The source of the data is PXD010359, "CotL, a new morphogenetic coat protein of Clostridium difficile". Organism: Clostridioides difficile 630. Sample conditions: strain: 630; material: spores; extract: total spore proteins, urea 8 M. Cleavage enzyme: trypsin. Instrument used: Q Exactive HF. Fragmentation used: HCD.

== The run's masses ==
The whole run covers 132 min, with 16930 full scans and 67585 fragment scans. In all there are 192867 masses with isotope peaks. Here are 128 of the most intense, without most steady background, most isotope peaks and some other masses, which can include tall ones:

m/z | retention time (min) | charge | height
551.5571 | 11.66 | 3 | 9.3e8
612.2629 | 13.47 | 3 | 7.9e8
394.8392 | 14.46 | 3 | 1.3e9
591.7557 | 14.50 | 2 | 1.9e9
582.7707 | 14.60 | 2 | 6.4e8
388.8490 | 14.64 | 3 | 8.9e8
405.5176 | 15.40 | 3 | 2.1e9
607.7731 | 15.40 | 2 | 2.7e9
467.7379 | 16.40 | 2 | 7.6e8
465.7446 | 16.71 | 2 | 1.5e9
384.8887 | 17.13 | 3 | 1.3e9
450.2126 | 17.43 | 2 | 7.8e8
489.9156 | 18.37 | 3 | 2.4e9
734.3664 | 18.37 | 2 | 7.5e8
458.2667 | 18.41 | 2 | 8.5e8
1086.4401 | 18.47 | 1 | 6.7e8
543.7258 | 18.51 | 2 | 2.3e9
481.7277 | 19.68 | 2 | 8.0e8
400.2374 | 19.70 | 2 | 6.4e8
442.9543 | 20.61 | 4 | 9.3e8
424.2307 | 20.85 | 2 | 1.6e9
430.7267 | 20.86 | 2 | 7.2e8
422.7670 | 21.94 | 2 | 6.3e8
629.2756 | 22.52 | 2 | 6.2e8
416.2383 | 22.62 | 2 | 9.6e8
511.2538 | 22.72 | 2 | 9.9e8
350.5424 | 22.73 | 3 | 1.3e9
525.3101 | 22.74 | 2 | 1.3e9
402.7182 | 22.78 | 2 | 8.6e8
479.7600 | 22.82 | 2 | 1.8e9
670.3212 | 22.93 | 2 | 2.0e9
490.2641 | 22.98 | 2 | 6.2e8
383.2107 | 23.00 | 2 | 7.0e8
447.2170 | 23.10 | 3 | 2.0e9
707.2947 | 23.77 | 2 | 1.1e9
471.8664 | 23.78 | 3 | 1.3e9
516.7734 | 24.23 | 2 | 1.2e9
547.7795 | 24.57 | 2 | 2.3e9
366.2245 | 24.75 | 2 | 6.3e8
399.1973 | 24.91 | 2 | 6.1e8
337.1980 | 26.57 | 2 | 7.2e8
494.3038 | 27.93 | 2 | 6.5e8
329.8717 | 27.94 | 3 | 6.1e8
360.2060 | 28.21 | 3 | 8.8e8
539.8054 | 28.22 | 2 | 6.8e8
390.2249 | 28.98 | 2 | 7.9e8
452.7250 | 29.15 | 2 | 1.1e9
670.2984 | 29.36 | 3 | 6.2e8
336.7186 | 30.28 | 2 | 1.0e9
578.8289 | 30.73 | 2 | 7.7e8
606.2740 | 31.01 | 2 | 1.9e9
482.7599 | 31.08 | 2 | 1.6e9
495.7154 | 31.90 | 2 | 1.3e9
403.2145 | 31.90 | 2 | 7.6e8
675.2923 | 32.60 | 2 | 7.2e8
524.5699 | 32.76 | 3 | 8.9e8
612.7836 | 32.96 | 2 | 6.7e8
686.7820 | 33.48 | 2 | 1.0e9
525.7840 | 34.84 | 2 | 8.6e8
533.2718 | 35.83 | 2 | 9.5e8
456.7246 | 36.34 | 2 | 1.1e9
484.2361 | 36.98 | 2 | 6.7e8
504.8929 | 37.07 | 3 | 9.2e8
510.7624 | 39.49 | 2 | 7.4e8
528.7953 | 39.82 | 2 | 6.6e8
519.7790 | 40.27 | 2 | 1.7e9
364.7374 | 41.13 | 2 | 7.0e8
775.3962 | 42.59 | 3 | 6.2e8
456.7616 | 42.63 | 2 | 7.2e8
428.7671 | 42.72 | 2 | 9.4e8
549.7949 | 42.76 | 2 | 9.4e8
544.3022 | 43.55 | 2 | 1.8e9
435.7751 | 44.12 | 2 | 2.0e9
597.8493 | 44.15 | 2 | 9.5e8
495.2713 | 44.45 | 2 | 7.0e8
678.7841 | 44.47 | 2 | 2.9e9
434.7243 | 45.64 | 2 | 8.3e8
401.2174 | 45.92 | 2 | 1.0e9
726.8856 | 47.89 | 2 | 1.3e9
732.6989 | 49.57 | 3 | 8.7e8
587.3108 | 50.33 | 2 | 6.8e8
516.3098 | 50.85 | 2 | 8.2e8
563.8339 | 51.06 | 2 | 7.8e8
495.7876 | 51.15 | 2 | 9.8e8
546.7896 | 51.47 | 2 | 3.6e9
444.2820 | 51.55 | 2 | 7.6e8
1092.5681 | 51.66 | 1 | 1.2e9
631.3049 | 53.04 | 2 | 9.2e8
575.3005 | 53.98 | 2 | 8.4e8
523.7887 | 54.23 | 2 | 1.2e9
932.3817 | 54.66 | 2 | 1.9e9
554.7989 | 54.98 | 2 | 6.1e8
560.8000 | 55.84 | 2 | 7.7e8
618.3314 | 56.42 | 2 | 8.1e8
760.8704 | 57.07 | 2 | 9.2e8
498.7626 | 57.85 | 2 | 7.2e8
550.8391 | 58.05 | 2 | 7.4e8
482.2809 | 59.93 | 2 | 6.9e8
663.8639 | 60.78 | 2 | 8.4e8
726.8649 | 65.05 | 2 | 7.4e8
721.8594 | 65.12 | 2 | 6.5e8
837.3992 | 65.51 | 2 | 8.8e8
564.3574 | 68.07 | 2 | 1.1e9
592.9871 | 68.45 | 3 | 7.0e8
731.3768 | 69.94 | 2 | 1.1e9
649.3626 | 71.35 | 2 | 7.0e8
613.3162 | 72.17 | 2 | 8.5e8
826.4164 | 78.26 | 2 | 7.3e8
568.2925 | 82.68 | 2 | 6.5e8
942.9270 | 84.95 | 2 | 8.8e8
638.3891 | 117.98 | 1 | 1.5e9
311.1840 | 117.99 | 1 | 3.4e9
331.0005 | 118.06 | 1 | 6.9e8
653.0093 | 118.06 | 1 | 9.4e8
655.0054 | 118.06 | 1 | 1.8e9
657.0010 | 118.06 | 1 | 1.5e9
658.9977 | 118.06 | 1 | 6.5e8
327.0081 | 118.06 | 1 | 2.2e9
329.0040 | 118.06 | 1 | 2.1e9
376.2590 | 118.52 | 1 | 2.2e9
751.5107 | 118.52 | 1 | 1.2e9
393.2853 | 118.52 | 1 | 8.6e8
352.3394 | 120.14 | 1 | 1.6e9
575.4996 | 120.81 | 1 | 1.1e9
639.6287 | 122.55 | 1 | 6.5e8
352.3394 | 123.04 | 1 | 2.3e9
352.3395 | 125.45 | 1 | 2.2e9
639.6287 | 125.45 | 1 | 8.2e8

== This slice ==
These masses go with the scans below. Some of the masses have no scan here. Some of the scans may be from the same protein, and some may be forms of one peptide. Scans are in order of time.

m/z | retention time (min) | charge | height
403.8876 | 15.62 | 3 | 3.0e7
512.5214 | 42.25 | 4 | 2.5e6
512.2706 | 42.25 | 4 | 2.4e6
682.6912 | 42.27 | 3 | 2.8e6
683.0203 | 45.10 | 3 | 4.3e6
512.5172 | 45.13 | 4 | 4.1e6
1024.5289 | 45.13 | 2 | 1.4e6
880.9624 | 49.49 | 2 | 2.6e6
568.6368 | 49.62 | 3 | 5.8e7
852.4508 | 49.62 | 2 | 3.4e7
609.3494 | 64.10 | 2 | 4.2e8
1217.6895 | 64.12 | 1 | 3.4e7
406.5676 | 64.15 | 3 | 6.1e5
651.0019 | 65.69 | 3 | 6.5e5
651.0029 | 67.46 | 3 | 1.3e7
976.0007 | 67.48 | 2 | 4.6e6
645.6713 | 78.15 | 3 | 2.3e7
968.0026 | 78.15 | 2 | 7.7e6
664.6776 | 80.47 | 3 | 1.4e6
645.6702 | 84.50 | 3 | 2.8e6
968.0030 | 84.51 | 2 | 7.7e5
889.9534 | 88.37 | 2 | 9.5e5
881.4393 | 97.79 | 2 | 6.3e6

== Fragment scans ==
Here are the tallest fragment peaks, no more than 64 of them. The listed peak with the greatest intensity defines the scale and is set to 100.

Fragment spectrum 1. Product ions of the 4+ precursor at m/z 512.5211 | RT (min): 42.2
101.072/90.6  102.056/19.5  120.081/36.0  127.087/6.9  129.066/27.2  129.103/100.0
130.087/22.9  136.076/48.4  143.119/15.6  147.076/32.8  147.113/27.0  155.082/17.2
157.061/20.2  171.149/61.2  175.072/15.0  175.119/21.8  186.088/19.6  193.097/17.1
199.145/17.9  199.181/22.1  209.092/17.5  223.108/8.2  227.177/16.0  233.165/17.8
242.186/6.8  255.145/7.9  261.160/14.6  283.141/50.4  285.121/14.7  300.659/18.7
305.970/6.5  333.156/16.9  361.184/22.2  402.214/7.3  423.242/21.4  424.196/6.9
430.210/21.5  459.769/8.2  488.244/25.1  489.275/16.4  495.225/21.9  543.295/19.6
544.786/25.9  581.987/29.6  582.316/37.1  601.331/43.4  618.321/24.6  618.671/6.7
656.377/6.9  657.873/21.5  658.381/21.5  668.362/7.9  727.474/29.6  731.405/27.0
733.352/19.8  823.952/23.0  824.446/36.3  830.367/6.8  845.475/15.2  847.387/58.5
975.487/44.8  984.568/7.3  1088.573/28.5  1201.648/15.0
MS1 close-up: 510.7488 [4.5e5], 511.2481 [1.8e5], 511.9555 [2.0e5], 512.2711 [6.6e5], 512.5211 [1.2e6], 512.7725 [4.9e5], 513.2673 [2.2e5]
Labelled peaks: 175.119 y1, 361.184 y3, 489.275 y4, 618.321 y5, 733.352 y6, 847.387 y7, 424.196 y7^2+, 283.141 y7^3+, 975.487 y8, 488.244 y8^2+, 1088.573 y9, 544.786 y9^2+, 1201.648 y10, 601.331 y10^2+, 657.873 y11^2+, 731.405 y12^2+, 823.952 y14^2+, 581.987 y15^3+, 175.072 b2, 300.659 y5-H2O^2+, 830.367 y7-NH3, 157.061 b2-H2O, 285.121 b3-H2O, 147.076 a2, 127.087 internal PG-CO, 155.082 internal PG, 186.088 internal GQ, 199.181 internal II-CO, 227.177 internal II, 233.165 internal FI-CO, 242.186 internal IK, 261.160 internal FI, 333.156 internal GQF, 430.210 internal PGQF, 543.295 internal PGQFI, 656.377 internal PGQFII, 101.072 immonium Q, 102.056 immonium E, 120.081 immonium F, 658.381 y11^2+ isotope
Peptide matches:
- SSQPGQFIIIKNDEKGER isolated at M+1, probability 0.99
Protein: Ferredoxin--NADP(+) reductase subunit alpha (CD630_15360, Q18C55)

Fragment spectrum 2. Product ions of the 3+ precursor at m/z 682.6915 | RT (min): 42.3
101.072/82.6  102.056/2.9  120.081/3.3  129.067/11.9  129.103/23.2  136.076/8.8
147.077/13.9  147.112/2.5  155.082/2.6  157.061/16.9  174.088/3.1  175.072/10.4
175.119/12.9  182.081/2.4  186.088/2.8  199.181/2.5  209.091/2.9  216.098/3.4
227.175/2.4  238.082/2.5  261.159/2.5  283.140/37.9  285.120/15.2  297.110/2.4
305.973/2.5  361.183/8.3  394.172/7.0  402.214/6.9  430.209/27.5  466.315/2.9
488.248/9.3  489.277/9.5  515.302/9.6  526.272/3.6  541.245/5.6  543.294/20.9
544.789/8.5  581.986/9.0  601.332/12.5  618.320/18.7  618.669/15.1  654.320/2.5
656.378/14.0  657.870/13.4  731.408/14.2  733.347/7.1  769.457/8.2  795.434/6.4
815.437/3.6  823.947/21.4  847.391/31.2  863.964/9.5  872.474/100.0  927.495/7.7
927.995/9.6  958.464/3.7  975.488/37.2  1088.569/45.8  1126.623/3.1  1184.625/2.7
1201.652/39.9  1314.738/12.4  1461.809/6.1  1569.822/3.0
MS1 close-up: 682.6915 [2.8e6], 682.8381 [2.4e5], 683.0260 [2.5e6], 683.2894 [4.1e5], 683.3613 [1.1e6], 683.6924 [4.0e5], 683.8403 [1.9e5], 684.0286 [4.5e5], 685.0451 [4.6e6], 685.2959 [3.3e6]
Labelled peaks: 175.119 y1, 361.183 y3, 489.277 y4, 618.320 y5, 733.347 y6, 847.391 y7, 975.488 y8, 488.248 y8^2+, 1088.569 y9, 544.789 y9^2+, 1201.652 y10, 601.332 y10^2+, 1314.738 y11, 657.870 y11^2+, 1461.809 y12, 731.408 y12^2+, 795.434 y13^2+, 823.947 y14^2+, 872.474 y15^2+, 581.986 y15^3+, 175.072 b2, 958.464 y8-NH3, 1184.625 y10-NH3, 815.437 y14-NH3^2+, 863.964 y15-NH3^2+, 927.495 y16-H2O^2+, 927.995 y16-NH3^2+, 157.061 b2-H2O, 285.120 b3-H2O, 147.077 a2, 155.082 internal PG, 186.088 internal GQ, 199.181 internal II-CO, 216.098 internal SQ, 227.175 internal II, 261.159 internal FI, 283.140 internal QPG, 430.209 internal PGQF, 543.294 internal PGQFI, 656.378 internal PGQFII, 101.072 immonium Q, 102.056 immonium E, 120.081 immonium F
Peptide matches:
- SSQPGQFIIIKNDEKGER, probability 0.99
Protein: Ferredoxin--NADP(+) reductase subunit alpha (CD630_15360, Q18C55)

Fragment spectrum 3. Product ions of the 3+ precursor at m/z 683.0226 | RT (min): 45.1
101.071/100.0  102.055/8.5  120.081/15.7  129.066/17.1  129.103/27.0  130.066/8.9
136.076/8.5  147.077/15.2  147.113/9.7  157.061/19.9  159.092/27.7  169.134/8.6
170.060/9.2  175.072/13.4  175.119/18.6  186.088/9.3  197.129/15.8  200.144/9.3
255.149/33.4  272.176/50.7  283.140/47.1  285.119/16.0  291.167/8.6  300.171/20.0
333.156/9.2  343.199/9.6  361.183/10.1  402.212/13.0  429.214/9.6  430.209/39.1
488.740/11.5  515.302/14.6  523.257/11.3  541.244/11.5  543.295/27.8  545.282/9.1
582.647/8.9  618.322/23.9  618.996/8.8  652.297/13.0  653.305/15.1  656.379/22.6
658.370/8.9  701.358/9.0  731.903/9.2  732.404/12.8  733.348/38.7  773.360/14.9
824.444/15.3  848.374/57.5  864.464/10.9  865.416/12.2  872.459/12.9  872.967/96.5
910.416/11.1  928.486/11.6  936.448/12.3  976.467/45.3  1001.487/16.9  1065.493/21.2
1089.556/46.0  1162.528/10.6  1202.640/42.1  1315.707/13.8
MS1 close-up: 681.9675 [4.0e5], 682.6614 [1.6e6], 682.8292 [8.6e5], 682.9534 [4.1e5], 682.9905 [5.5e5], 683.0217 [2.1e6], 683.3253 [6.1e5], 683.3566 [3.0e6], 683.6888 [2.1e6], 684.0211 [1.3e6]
Compared with scan 2, this peptide measures about 0.99 Da heavier. Recurring here: scan 2's b2, y1, y3, y5 and y6. Shifted by that mass, divided by the ion's charge: that scan's y7 to 848.374, y8 to 976.467, y8^2+ to 488.740, y9 to 1089.556, y9^2+ to 545.282.
Labelled peaks: 175.119 y1, 361.183 y3, 618.322 y5, 733.348 y6, 848.374 y7, 976.467 y8, 488.740 y8^2+, 1089.556 y9, 545.282 y9^2+, 1202.640 y10, 658.370 y11^2+, 731.903 y12^2+, 824.444 y14^2+, 872.967 y15^2+, 175.072 b2, 872.459 b16^2+, 928.486 y16-NH3^2+, 157.061 b2-H2O, 285.119 b3-H2O, 147.077 a2, 186.088 internal GQ, 283.140 internal QPG, 333.156 internal GQF, 430.209 internal PGQF, 543.295 internal PGQFI, 656.379 internal PGQFII, 101.071 immonium Q, 102.055 immonium E, 120.081 immonium F, 732.404 y12^2+ isotope
Peptide matches:
- SSQPGQFIIIKN(+0.98)DEKGER, probability 0.99
Protein: Ferredoxin--NADP(+) reductase subunit alpha (CD630_15360, Q18C55)

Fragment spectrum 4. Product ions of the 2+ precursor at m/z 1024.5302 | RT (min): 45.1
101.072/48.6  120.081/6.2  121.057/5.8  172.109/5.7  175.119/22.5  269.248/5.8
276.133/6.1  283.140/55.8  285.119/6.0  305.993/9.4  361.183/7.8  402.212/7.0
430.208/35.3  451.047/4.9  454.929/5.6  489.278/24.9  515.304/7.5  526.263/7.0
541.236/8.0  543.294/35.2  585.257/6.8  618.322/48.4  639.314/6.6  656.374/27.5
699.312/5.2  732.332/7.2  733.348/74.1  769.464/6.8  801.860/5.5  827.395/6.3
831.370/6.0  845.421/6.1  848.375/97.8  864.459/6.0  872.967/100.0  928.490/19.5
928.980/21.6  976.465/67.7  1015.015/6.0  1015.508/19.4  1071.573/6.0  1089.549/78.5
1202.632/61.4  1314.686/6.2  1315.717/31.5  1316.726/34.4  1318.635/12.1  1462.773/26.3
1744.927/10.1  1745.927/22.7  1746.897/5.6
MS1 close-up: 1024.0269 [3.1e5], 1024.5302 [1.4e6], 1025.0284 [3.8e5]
Labelled peaks: 175.119 y1, 361.183 y3, 489.278 y4, 618.322 y5, 733.348 y6, 848.375 y7, 976.465 y8, 1089.549 y9, 1202.632 y10, 1315.717 y11, 1462.773 y12, 1744.927 y15, 872.967 y15^2+, 585.257 b6, 732.332 b7, 845.421 b8, 1071.573 b10, 1314.686 b12, 864.459 y15-NH3^2+, 928.490 y16-NH3^2+, 285.119 b3-H2O, 827.395 b8-H2O, 1015.015 precursor-H2O^2+, 1015.508 precursor-NH3^2+, 276.133 internal QF, 283.140 internal QPG, 430.208 internal PGQF, 543.294 internal PGQFI, 656.374 internal PGQFII, 101.072 immonium Q, 120.081 immonium F, 1316.726 y11 isotope, 1745.927 y15 isotope
Peptide matches:
- SSQPGQFIIIKN(+0.98)DEKGER isolated at M+1, probability 0.90
Protein: Ferredoxin--NADP(+) reductase subunit alpha (CD630_15360, Q18C55)

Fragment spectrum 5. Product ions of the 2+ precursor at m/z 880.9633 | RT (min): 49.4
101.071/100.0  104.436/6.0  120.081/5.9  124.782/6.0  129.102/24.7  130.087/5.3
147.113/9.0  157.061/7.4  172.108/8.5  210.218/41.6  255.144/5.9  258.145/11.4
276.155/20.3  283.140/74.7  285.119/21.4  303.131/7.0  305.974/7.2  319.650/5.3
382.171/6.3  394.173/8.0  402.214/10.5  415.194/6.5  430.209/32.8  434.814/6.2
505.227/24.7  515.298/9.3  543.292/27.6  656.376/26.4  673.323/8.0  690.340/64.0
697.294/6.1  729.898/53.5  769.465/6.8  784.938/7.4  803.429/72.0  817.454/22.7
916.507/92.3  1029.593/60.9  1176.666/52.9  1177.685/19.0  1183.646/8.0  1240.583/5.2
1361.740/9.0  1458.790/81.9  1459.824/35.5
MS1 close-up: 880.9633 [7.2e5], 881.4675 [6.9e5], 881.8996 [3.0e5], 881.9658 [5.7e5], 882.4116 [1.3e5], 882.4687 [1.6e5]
Against scan 2, the neutral mass is about 285.14 Da lighter. Moved by the same mass, divided by the ion's charge: that scan's y8 to 690.340 (y5 here), y9 to 803.429 (y6 here), y10 to 916.507 (y7 here), y11 to 1029.593 (y8 here), y11^2+ to 515.298 (y8^2+ here).
Labelled peaks: 147.113 y1, 276.155 y2, 505.227 y4, 690.340 y5, 803.429 y6, 916.507 y7, 1029.593 y8, 515.298 y8^2+, 1176.666 y9, 1361.740 y11, 1458.790 y12, 729.898 y12^2+, 303.131 b3, 129.102 y1-H2O, 130.087 y1-NH3, 258.145 y2-H2O, 157.061 b2-H2O, 285.119 b3-H2O, 382.171 b4-H2O, 283.140 internal QPG, 415.194 internal K(+57.02)ND, 430.209 internal PGQF, 543.292 internal PGQFI, 656.376 internal PGQFII, 101.071 immonium Q, 120.081 immonium F
Peptide matches:
- SSQPGQFIIIK(+57.02)NDEK, probability 0.75
- none of these, probability 0.25
Protein: Ferredoxin--NADP(+) reductase subunit alpha (CD630_15360, Q18C55), if the peptide is right

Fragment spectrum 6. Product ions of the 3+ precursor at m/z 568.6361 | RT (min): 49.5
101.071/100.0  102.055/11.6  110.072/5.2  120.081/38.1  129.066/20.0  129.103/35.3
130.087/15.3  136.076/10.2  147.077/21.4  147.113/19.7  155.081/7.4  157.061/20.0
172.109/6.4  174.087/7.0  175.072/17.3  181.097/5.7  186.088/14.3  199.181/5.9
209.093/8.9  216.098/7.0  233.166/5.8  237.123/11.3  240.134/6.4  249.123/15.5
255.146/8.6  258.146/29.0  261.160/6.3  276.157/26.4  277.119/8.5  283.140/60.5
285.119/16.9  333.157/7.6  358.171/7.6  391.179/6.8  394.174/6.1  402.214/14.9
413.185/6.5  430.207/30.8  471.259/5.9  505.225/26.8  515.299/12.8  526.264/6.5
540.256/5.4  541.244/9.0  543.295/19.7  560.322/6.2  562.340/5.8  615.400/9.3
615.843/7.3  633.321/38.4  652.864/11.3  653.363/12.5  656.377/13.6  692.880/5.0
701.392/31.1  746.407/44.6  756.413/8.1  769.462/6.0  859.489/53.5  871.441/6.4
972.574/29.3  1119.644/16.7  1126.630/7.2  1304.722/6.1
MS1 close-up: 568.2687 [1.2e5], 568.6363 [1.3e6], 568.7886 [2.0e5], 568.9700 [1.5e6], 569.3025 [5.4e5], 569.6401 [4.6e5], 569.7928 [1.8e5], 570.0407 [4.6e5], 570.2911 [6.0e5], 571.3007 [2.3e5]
Relative to scan 2, the neutral mass is about 342.17 Da lighter. Shared peaks include that scan's b2. Moved by the same mass: scan 2's y4 to 147.113 (y1 here), y5 to 276.157 (y2 here), y6 to 391.179 (y3 here), y7 to 505.225 (y4 here), y8 to 633.321 (y5 here).
Labelled peaks: 147.113 y1, 276.157 y2, 391.179 y3, 505.225 y4, 633.321 y5, 746.407 y6, 859.489 y7, 972.574 y8, 1119.644 y9, 560.322 y9^2+, 1304.722 y11, 652.864 y11^2+, 701.392 y12^2+, 175.072 b2, 129.103 y1-H2O, 130.087 y1-NH3, 258.146 y2-H2O, 615.843 y10-NH3^2+, 692.880 y12-NH3^2+, 756.413 y13-H2O^2+, 157.061 b2-H2O, 285.119 b3-H2O, 147.077 a2, 155.081 internal PG, 186.088 internal GQ, 216.098 internal SQ, 233.166 internal FI-CO, 261.160 internal FI, 283.140 internal QPG, 333.157 internal GQF, 358.171 internal KND, 430.207 internal PGQF, 471.259 internal IKND, 543.295 internal PGQFI, 656.377 internal PGQFII, 101.071 immonium Q, 102.055 immonium E, 120.081 immonium F, 653.363 y11^2+ isotope
Peptide matches:
- SSQPGQFIIIKNDEK, probability 0.99
Protein: Ferredoxin--NADP(+) reductase subunit alpha (CD630_15360, Q18C55)

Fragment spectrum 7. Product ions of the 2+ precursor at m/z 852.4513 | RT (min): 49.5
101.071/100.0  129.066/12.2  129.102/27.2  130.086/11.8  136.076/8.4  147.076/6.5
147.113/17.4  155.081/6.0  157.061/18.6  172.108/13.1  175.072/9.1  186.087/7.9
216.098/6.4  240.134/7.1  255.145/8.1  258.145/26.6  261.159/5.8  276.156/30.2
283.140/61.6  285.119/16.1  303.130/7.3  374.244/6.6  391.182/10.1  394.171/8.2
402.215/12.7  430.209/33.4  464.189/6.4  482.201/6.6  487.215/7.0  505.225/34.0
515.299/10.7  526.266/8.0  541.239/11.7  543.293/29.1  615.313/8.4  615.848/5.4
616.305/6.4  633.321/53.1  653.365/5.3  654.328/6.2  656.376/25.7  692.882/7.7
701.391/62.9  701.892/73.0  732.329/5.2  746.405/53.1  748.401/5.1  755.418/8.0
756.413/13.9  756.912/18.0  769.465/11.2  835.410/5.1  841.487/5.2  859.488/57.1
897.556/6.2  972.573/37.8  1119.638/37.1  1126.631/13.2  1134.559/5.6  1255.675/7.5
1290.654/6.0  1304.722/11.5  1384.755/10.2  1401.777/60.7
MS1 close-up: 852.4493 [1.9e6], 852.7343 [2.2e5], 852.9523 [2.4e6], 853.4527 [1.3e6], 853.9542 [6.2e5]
Same neutral mass as scan 6, in a different charge state and at about the same time. Shared peaks include that scan's y4, y5, y6, y7, y8, y9, y11 and y12^2+.
Labelled peaks: 147.113 y1, 276.156 y2, 391.182 y3, 505.225 y4, 633.321 y5, 746.405 y6, 859.488 y7, 972.573 y8, 1119.638 y9, 1304.722 y11, 1401.777 y12, 701.391 y12^2+, 175.072 b2, 303.130 b3, 732.329 b7, 129.102 y1-H2O, 130.086 y1-NH3, 258.145 y2-H2O, 487.215 y4-H2O, 615.313 y5-H2O, 1384.755 y12-NH3, 692.882 y12-NH3^2+, 756.413 y13-H2O^2+, 756.912 y13-NH3^2+, 157.061 b2-H2O, 285.119 b3-H2O, 147.076 a2, 155.081 internal PG, 186.087 internal GQ, 216.098 internal SQ, 261.159 internal FI, 283.140 internal QPG, 374.244 internal FII, 430.209 internal PGQF, 543.293 internal PGQFI, 656.376 internal PGQFII, 101.071 immonium Q, 701.892 y12^2+ isotope
Peptide matches:
- SSQPGQFIIIKNDEK, probability 0.99
Protein: Ferredoxin--NADP(+) reductase subunit alpha (CD630_15360, Q18C55)

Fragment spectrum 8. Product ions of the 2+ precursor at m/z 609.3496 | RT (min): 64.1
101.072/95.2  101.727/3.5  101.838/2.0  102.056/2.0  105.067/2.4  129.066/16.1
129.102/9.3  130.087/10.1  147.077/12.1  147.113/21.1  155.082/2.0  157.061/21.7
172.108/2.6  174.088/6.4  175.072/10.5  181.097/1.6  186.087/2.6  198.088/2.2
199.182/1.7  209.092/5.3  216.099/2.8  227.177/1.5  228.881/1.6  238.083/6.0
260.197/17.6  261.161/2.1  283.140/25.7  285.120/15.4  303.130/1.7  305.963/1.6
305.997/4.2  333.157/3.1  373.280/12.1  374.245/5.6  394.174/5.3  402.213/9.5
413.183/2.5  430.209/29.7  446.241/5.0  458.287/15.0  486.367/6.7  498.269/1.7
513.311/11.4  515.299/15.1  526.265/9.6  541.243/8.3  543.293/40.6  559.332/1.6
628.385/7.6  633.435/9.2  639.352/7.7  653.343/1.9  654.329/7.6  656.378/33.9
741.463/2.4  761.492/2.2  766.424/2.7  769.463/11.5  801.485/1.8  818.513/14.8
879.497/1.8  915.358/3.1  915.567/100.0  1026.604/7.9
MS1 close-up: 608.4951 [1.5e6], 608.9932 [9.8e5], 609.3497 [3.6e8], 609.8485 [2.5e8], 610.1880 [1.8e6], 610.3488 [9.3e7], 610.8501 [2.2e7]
Compared with scan 6, this peptide measures about 486.20 Da lighter. Shared peaks include that scan's b2 and y1. Shifted by that mass: scan 6's y6 to 260.197 (y2 here), y7 to 373.280 (y3 here), y8 to 486.367 (y4 here), y9 to 633.435 (y5 here), y11 to 818.513 (y7 here).
Labelled peaks: 147.113 y1, 260.197 y2, 373.280 y3, 486.367 y4, 633.435 y5, 761.492 y6, 818.513 y7, 915.567 y8, 458.287 y8^2+, 175.072 b2, 303.130 b3, 129.102 y1-H2O, 130.087 y1-NH3, 801.485 y7-NH3, 1026.604 y9-NH3, 157.061 b2-H2O, 285.120 b3-H2O, 147.077 a2, 283.140 internal QPG, 333.157 internal GQF, 374.245 internal FII, 430.209 internal PGQF, 446.241 internal GQFI, 543.293 internal PGQFI, 656.378 internal PGQFII, 101.072 immonium Q
Peptide matches:
- SSQPGQFIIIK, probability 0.99
Protein: Ferredoxin--NADP(+) reductase subunit alpha (CD630_15360, Q18C55)

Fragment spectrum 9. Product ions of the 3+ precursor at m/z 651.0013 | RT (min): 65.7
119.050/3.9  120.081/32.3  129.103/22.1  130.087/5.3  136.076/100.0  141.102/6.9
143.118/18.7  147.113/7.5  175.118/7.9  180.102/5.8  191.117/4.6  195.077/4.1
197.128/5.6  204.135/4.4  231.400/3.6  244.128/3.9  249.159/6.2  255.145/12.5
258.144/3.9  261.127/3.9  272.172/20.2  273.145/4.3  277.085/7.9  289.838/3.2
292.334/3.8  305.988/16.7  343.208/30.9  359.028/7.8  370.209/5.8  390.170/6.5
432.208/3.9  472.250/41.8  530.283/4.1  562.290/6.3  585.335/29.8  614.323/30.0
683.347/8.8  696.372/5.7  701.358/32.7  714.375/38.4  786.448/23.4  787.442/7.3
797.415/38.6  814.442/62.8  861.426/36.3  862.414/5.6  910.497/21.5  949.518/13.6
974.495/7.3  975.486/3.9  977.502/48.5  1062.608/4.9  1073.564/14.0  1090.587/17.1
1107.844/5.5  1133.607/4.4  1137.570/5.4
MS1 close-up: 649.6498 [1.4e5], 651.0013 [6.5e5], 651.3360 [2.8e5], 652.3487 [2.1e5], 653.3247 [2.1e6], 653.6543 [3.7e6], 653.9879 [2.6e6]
Labelled peaks: 175.118 y1, 272.172 y2, 343.208 y3, 472.250 y4, 585.335 y5, 714.375 y6, 974.495 y8, 1137.570 y9, 614.323 b5, 701.358 b6, 814.442 b7, 977.502 b8, 1090.587 b9, 255.145 y2-NH3, 696.372 y6-H2O, 910.497 y8-CH4SO, 191.117 b3-NH3^2+, 683.347 b6-H2O, 797.415 b7-NH3, 1073.564 b9-NH3, 786.448 a7, 261.127 internal LM(+15.99), 277.085 internal M(+15.99)E, 390.170 internal LM(+15.99)E, 136.076 immonium Y
Peptide matches:
- RQLTDSIYLM(+15.99)EIEAPR, probability 0.99
Protein: Ferredoxin--NADP(+) reductase subunit alpha (CD630_15360, Q18C55)

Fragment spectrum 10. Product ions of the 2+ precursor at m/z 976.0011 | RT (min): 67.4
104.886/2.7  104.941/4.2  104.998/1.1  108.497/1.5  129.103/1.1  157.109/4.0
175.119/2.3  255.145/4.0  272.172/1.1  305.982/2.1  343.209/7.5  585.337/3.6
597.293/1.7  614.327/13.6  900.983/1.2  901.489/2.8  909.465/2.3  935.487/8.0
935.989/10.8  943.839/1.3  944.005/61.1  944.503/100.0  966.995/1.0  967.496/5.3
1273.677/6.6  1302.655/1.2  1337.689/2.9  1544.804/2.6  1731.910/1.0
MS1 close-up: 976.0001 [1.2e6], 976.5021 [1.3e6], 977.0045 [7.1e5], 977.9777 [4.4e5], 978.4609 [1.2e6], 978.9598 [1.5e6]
The same neutral mass as scan 9, in a different charge state, but 2 min later. Recurring here: that scan's b5, y1, y2, y3 and y5.
Labelled peaks: 175.119 y1, 272.172 y2, 343.209 y3, 585.337 y5, 1337.689 y11, 614.327 b5, 157.109 y1-H2O, 255.145 y2-NH3, 1273.677 y11-CH4SO, 1544.804 b13-CH4SO, 944.005 precursor-CH4SO^2+, 966.995 precursor-H2O^2+, 967.496 precursor-NH3^2+, 944.503 precursor-CH4SO^2+ isotope
Peptide matches:
- RQLTDSIYLM(+15.99)EIEAPR, probability 0.90
Protein: Ferredoxin--NADP(+) reductase subunit alpha (CD630_15360, Q18C55)

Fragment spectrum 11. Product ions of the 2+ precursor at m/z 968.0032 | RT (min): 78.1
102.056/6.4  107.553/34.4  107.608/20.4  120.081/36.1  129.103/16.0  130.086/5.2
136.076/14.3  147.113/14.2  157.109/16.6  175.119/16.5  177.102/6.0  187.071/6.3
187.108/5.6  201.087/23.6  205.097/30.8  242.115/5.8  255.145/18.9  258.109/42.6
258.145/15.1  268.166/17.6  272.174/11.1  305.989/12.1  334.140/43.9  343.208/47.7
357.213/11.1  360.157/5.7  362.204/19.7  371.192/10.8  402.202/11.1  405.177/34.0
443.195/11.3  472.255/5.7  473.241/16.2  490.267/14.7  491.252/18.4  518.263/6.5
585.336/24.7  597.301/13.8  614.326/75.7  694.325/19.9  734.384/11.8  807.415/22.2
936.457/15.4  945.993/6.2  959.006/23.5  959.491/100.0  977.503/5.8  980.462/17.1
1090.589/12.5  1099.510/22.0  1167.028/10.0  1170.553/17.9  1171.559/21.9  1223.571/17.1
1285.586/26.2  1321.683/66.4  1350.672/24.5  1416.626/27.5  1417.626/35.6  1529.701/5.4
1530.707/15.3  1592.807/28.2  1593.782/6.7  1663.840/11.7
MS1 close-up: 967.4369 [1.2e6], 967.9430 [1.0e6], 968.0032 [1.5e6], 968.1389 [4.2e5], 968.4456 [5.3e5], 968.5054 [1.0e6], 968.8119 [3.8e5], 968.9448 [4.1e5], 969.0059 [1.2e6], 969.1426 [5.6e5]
Against scan 9, this peptide measures about 15.99 Da lighter. Recurring here: scan 9's b5, b8, b9, y1, y2, y3, y4 and y5.
Labelled peaks: 175.119 y1, 272.174 y2, 343.208 y3, 472.255 y4, 585.336 y5, 1321.683 y11, 614.326 b5, 977.503 b8, 1090.589 b9, 1350.672 b11, 1592.807 b13, 1663.840 b14, 157.109 y1-H2O, 255.145 y2-NH3, 597.301 b5-NH3, 959.006 precursor-H2O^2+, 959.491 precursor-NH3^2+, 102.056 immonium E, 136.076 immonium Y
Peptide matches:
- RQLTDSIYLMEIEAPR, probability 0.99
Protein: Ferredoxin--NADP(+) reductase subunit alpha (CD630_15360, Q18C55)

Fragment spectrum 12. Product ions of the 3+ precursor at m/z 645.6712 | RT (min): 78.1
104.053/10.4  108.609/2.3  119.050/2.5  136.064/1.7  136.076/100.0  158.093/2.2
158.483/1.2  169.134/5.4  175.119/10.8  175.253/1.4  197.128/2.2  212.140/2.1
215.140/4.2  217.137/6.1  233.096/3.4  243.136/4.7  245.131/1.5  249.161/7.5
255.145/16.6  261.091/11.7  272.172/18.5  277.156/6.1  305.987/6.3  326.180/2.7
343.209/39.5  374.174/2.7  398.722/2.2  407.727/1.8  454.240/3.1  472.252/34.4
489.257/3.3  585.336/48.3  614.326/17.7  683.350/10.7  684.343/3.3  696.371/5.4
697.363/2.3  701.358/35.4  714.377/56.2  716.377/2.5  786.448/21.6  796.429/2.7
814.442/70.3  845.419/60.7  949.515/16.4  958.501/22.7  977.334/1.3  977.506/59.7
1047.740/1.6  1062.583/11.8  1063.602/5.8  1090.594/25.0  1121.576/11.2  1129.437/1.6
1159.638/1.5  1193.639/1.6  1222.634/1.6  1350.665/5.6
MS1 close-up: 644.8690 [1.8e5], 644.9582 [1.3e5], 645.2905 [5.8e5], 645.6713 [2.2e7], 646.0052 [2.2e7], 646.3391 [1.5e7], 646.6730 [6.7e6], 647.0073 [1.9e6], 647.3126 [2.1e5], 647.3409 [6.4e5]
Same neutral mass as scan 11, at another charge and at about the same time. The peaks in common include that scan's b8, b9, b11, y1, y2, y3, y4 and y5.
Labelled peaks: 175.119 y1, 272.172 y2, 343.209 y3, 472.252 y4, 585.336 y5, 714.377 y6, 845.419 y7, 958.501 y8, 1121.576 y9, 614.326 b5, 701.358 b6, 814.442 b7, 407.727 b7^2+, 977.506 b8, 489.257 b8^2+, 1090.594 b9, 1350.665 b11, 158.093 y1-NH3, 255.145 y2-NH3, 326.180 y3-NH3, 454.240 y4-H2O, 696.371 y6-H2O, 683.350 b6-H2O, 796.429 b7-H2O, 398.722 b7-H2O^2+, 786.448 a7, 949.515 a8, 197.128 internal LT-H2O, 215.140 internal LT, 217.137 internal LM-CO, 233.096 internal ME-CO, 243.136 internal EI, 245.131 internal LM, 249.161 internal IY-CO, 261.091 internal ME, 277.156 internal IY, 374.174 internal LME, 104.053 immonium M, 136.076 immonium Y
Peptide matches:
- RQLTDSIYLMEIEAPR, probability 0.99
Protein: Ferredoxin--NADP(+) reductase subunit alpha (CD630_15360, Q18C55)

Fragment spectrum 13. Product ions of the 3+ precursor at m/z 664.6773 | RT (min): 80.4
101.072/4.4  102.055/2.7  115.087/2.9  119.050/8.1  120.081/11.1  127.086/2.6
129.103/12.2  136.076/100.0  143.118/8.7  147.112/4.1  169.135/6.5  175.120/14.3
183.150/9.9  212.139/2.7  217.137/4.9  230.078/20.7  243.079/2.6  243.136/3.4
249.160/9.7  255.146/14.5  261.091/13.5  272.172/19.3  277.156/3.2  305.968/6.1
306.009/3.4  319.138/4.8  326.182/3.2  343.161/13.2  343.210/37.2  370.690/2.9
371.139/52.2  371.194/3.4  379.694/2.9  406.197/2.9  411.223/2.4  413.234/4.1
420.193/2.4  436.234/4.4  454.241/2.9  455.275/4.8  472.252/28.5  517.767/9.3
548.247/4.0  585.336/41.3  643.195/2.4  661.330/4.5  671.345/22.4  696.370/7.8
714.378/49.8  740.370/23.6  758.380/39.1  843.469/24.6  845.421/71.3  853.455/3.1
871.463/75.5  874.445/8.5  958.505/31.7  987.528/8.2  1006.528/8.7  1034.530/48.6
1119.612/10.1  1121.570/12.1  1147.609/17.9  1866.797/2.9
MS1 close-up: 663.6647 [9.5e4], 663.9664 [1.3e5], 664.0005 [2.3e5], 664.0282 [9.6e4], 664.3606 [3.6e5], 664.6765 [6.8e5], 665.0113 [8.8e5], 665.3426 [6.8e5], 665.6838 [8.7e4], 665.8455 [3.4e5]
Against scan 11, this peptide measures about 57.02 Da heavier. Recurring here: scan 11's y1, y2, y3, y4 and y5. Moved by the same mass: scan 11's b5 to 671.345, b8 to 1034.530, b9 to 1147.609.
Labelled peaks: 175.120 y1, 272.172 y2, 343.210 y3, 472.252 y4, 585.336 y5, 714.378 y6, 845.421 y7, 958.505 y8, 1121.570 y9, 455.275 b3, 671.345 b5, 758.380 b6, 379.694 b6^2+, 871.463 b7, 436.234 b7^2+, 1034.530 b8, 517.767 b8^2+, 1147.609 b9, 255.146 y2-NH3, 326.182 y3-NH3, 454.241 y4-H2O, 696.370 y6-H2O, 740.370 b6-H2O, 370.690 b6-H2O^2+, 853.455 b7-H2O, 843.469 a7, 1006.528 a8, 1119.612 a9, 243.079 internal ME-H2O, 243.136 internal EI, 249.160 internal IY-CO, 261.091 internal ME, 277.156 internal IY, 411.223 internal IEAP, 101.072 immonium Q, 102.055 immonium E, 136.076 immonium Y
Peptide matches:
- (+57.02)-RQLTDSIYLMEIEAPR, probability 0.55
- none of these, probability 0.45
Protein: Ferredoxin--NADP(+) reductase subunit alpha (CD630_15360, Q18C55), if the peptide is right

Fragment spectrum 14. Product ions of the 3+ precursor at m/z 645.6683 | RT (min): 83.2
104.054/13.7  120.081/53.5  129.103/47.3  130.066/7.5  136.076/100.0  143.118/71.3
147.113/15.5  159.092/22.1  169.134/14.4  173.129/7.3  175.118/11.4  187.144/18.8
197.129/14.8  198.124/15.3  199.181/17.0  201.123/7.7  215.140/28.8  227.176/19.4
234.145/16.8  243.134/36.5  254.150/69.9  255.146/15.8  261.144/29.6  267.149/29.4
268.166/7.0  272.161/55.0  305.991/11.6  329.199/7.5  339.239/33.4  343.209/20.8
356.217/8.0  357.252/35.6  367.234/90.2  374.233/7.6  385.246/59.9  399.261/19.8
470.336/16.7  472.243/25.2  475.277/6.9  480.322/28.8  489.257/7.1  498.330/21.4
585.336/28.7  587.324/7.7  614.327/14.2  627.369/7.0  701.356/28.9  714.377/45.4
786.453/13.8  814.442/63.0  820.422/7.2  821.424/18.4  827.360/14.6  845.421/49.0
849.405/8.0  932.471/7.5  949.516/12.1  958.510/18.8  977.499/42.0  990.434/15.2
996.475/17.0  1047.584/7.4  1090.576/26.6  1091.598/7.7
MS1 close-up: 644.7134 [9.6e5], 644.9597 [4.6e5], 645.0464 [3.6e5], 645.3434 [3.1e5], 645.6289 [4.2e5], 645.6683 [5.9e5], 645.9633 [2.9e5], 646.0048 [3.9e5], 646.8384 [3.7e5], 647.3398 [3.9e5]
Same precursor as scan 12, but 5 min later. Shared peaks include that scan's b8^2+, b9, y1, y3, y5, y6, y7 and y8.
Labelled peaks: 175.118 y1, 343.209 y3, 585.336 y5, 714.377 y6, 845.421 y7, 958.510 y8, 614.327 b5, 701.356 b6, 814.442 b7, 977.499 b8, 489.257 b8^2+, 1090.576 b9, 255.146 y2-NH3, 949.516 a8, 104.054 immonium M, 136.076 immonium Y
Peptide matches:
- RQLTDSIYLMEIEAPR, probability 0.90
Protein: Ferredoxin--NADP(+) reductase subunit alpha (CD630_15360, Q18C55)

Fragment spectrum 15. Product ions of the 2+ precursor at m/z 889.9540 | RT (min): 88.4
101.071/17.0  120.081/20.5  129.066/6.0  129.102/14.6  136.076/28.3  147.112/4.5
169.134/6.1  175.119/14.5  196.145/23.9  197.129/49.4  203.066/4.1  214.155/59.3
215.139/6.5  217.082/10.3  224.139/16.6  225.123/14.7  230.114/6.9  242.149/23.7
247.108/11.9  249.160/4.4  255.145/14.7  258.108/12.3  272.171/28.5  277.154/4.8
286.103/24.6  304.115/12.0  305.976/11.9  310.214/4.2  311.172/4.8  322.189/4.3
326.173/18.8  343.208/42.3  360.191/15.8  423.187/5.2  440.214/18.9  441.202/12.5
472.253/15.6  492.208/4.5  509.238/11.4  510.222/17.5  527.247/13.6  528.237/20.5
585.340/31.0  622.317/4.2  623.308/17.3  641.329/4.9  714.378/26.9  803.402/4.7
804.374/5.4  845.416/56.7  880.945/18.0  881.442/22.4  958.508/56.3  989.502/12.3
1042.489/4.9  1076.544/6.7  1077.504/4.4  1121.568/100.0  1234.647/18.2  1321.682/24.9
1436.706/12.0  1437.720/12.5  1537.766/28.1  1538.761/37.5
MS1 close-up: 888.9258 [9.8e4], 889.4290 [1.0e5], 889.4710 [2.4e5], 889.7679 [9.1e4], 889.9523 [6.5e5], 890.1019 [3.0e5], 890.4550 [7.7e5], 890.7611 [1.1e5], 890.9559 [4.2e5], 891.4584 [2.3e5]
Compared with scan 14, this peptide measures about 156.09 Da lighter. Recurring here: scan 14's y1, y3, y5, y6, y7 and y8.
Labelled peaks: 175.119 y1, 272.171 y2, 343.208 y3, 472.253 y4, 585.340 y5, 714.378 y6, 845.416 y7, 958.508 y8, 1121.568 y9, 1234.647 y10, 1321.682 y11, 1537.766 y13, 242.149 b2, 1436.706 b12, 255.145 y2-NH3, 224.139 b2-H2O, 225.123 b2-NH3, 326.173 b3-NH3, 440.214 b4-H2O, 441.202 b4-NH3, 527.247 b5-H2O, 528.237 b5-NH3, 803.402 b7-H2O, 804.374 b7-NH3, 101.071 a1, 214.155 a2, 880.945 precursor-H2O^2+, 881.442 precursor-NH3^2+, 197.129 internal LT-H2O, 203.066 internal DS, 215.139 internal LT, 217.082 internal TD, 249.160 internal IY-CO, 277.154 internal IY, 286.103 internal TDS-H2O, 304.115 internal TDS, 136.076 immonium Y, 1437.720 b12 isotope, 1538.761 y13 isotope
Peptide matches:
- QLTDSIYLMEIEAPR, probability 0.99
Protein: Ferredoxin--NADP(+) reductase subunit alpha (CD630_15360, Q18C55)

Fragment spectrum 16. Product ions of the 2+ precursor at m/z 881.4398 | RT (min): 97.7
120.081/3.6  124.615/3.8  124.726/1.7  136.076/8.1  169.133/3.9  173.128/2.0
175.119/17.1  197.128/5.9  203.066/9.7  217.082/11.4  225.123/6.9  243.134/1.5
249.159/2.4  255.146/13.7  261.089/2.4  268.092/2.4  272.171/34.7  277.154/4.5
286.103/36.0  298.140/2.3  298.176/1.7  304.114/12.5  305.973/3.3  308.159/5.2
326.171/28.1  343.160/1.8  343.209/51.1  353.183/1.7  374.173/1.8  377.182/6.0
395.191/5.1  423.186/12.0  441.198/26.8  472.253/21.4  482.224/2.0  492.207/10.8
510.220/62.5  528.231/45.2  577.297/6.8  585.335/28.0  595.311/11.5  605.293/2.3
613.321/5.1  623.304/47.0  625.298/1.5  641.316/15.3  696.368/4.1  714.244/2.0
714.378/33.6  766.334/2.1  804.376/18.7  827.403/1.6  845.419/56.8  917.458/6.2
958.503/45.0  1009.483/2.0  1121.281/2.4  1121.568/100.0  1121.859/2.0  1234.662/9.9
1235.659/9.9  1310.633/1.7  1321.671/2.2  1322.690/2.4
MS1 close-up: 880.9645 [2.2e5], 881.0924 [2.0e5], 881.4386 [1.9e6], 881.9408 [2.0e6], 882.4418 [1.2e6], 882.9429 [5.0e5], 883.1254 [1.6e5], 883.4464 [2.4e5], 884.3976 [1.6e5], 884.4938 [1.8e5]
Relative to scan 15, this peptide measures about 17.03 Da lighter. Shared peaks include scan 15's y3, y4, y5, y6, y7, y8, y9 and y11. Shifted by that mass: that scan's b2 to 225.123.
Labelled peaks: 175.119 y1, 272.171 y2, 343.209 y3, 472.253 y4, 585.335 y5, 714.378 y6, 845.419 y7, 958.503 y8, 1121.568 y9, 1321.671 y11, 225.123 b2, 326.171 b3, 441.198 b4, 528.231 b5, 641.316 b6, 804.376 b7, 917.458 b8, 255.146 y2-NH3, 696.368 y6-H2O, 827.403 y7-H2O, 308.159 b3-H2O, 423.186 b4-H2O, 510.220 b5-H2O, 623.304 b6-H2O, 197.128 a2, 298.176 a3, 613.321 a6, 203.066 internal DS, 217.082 internal TD, 243.134 internal EI, 249.159 internal IY-CO, 261.089 internal ME, 277.154 internal IY, 286.103 internal TDS-H2O, 298.140 internal EAP, 304.114 internal TDS, 374.173 internal LME, 136.076 immonium Y
Peptide matches:
- (-17.03)-QLTDSIYLMEIEAPR, probability 0.99
Protein: Ferredoxin--NADP(+) reductase subunit alpha (CD630_15360, Q18C55)

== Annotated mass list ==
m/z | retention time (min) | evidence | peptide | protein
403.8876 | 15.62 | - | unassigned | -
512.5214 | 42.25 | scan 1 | SSQPGQFIIIKNDEKGER isolated at M+1 | Ferredoxin--NADP(+) reductase subunit alpha (Q18C55)
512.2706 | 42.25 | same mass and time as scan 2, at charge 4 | SSQPGQFIIIKNDEKGER | Ferredoxin--NADP(+) reductase subunit alpha (Q18C55)
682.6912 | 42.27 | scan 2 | SSQPGQFIIIKNDEKGER | Ferredoxin--NADP(+) reductase subunit alpha (Q18C55)
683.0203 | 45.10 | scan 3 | SSQPGQFIIIKN(+0.98)DEKGER | Ferredoxin--NADP(+) reductase subunit alpha (Q18C55)
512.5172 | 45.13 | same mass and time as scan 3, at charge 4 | SSQPGQFIIIKN(+0.98)DEKGER | Ferredoxin--NADP(+) reductase subunit alpha (Q18C55)
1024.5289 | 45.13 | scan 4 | SSQPGQFIIIKN(+0.98)DEKGER isolated at M+1 | Ferredoxin--NADP(+) reductase subunit alpha (Q18C55)
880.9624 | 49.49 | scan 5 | SSQPGQFIIIK(+57.02)NDEK (uncertain) | Ferredoxin--NADP(+) reductase subunit alpha (Q18C55), if the peptide is right
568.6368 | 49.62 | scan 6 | SSQPGQFIIIKNDEK | Ferredoxin--NADP(+) reductase subunit alpha (Q18C55)
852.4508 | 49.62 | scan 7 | SSQPGQFIIIKNDEK | Ferredoxin--NADP(+) reductase subunit alpha (Q18C55)
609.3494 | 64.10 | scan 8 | SSQPGQFIIIK | Ferredoxin--NADP(+) reductase subunit alpha (Q18C55)
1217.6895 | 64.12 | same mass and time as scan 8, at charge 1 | SSQPGQFIIIK | Ferredoxin--NADP(+) reductase subunit alpha (Q18C55)
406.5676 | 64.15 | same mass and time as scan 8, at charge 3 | SSQPGQFIIIK | Ferredoxin--NADP(+) reductase subunit alpha (Q18C55)
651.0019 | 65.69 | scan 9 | RQLTDSIYLM(+15.99)EIEAPR | Ferredoxin--NADP(+) reductase subunit alpha (Q18C55)
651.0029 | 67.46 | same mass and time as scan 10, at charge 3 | RQLTDSIYLM(+15.99)EIEAPR | Ferredoxin--NADP(+) reductase subunit alpha (Q18C55)
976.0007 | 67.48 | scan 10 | RQLTDSIYLM(+15.99)EIEAPR | Ferredoxin--NADP(+) reductase subunit alpha (Q18C55)
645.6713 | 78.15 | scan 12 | RQLTDSIYLMEIEAPR | Ferredoxin--NADP(+) reductase subunit alpha (Q18C55)
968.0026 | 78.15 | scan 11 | RQLTDSIYLMEIEAPR | Ferredoxin--NADP(+) reductase subunit alpha (Q18C55)
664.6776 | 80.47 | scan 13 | (+57.02)-RQLTDSIYLMEIEAPR (uncertain) | Ferredoxin--NADP(+) reductase subunit alpha (Q18C55), if the peptide is right
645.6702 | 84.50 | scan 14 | RQLTDSIYLMEIEAPR | Ferredoxin--NADP(+) reductase subunit alpha (Q18C55)
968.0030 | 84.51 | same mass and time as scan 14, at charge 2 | RQLTDSIYLMEIEAPR | Ferredoxin--NADP(+) reductase subunit alpha (Q18C55)
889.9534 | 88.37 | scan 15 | QLTDSIYLMEIEAPR | Ferredoxin--NADP(+) reductase subunit alpha (Q18C55)
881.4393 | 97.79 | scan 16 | (-17.03)-QLTDSIYLMEIEAPR | Ferredoxin--NADP(+) reductase subunit alpha (Q18C55)

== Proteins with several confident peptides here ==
- Scans 1, 2, 3, 4, 6, 7, 8, 9, 10, 11, 12, 14, 15 and 16: 5 peptides of Ferredoxin--NADP(+) reductase subunit alpha (CD630_15360, Q18C55). These scans cover residues 9-24 and 28-45 of its 297 residues. Scans 5 and 13 may belong here too.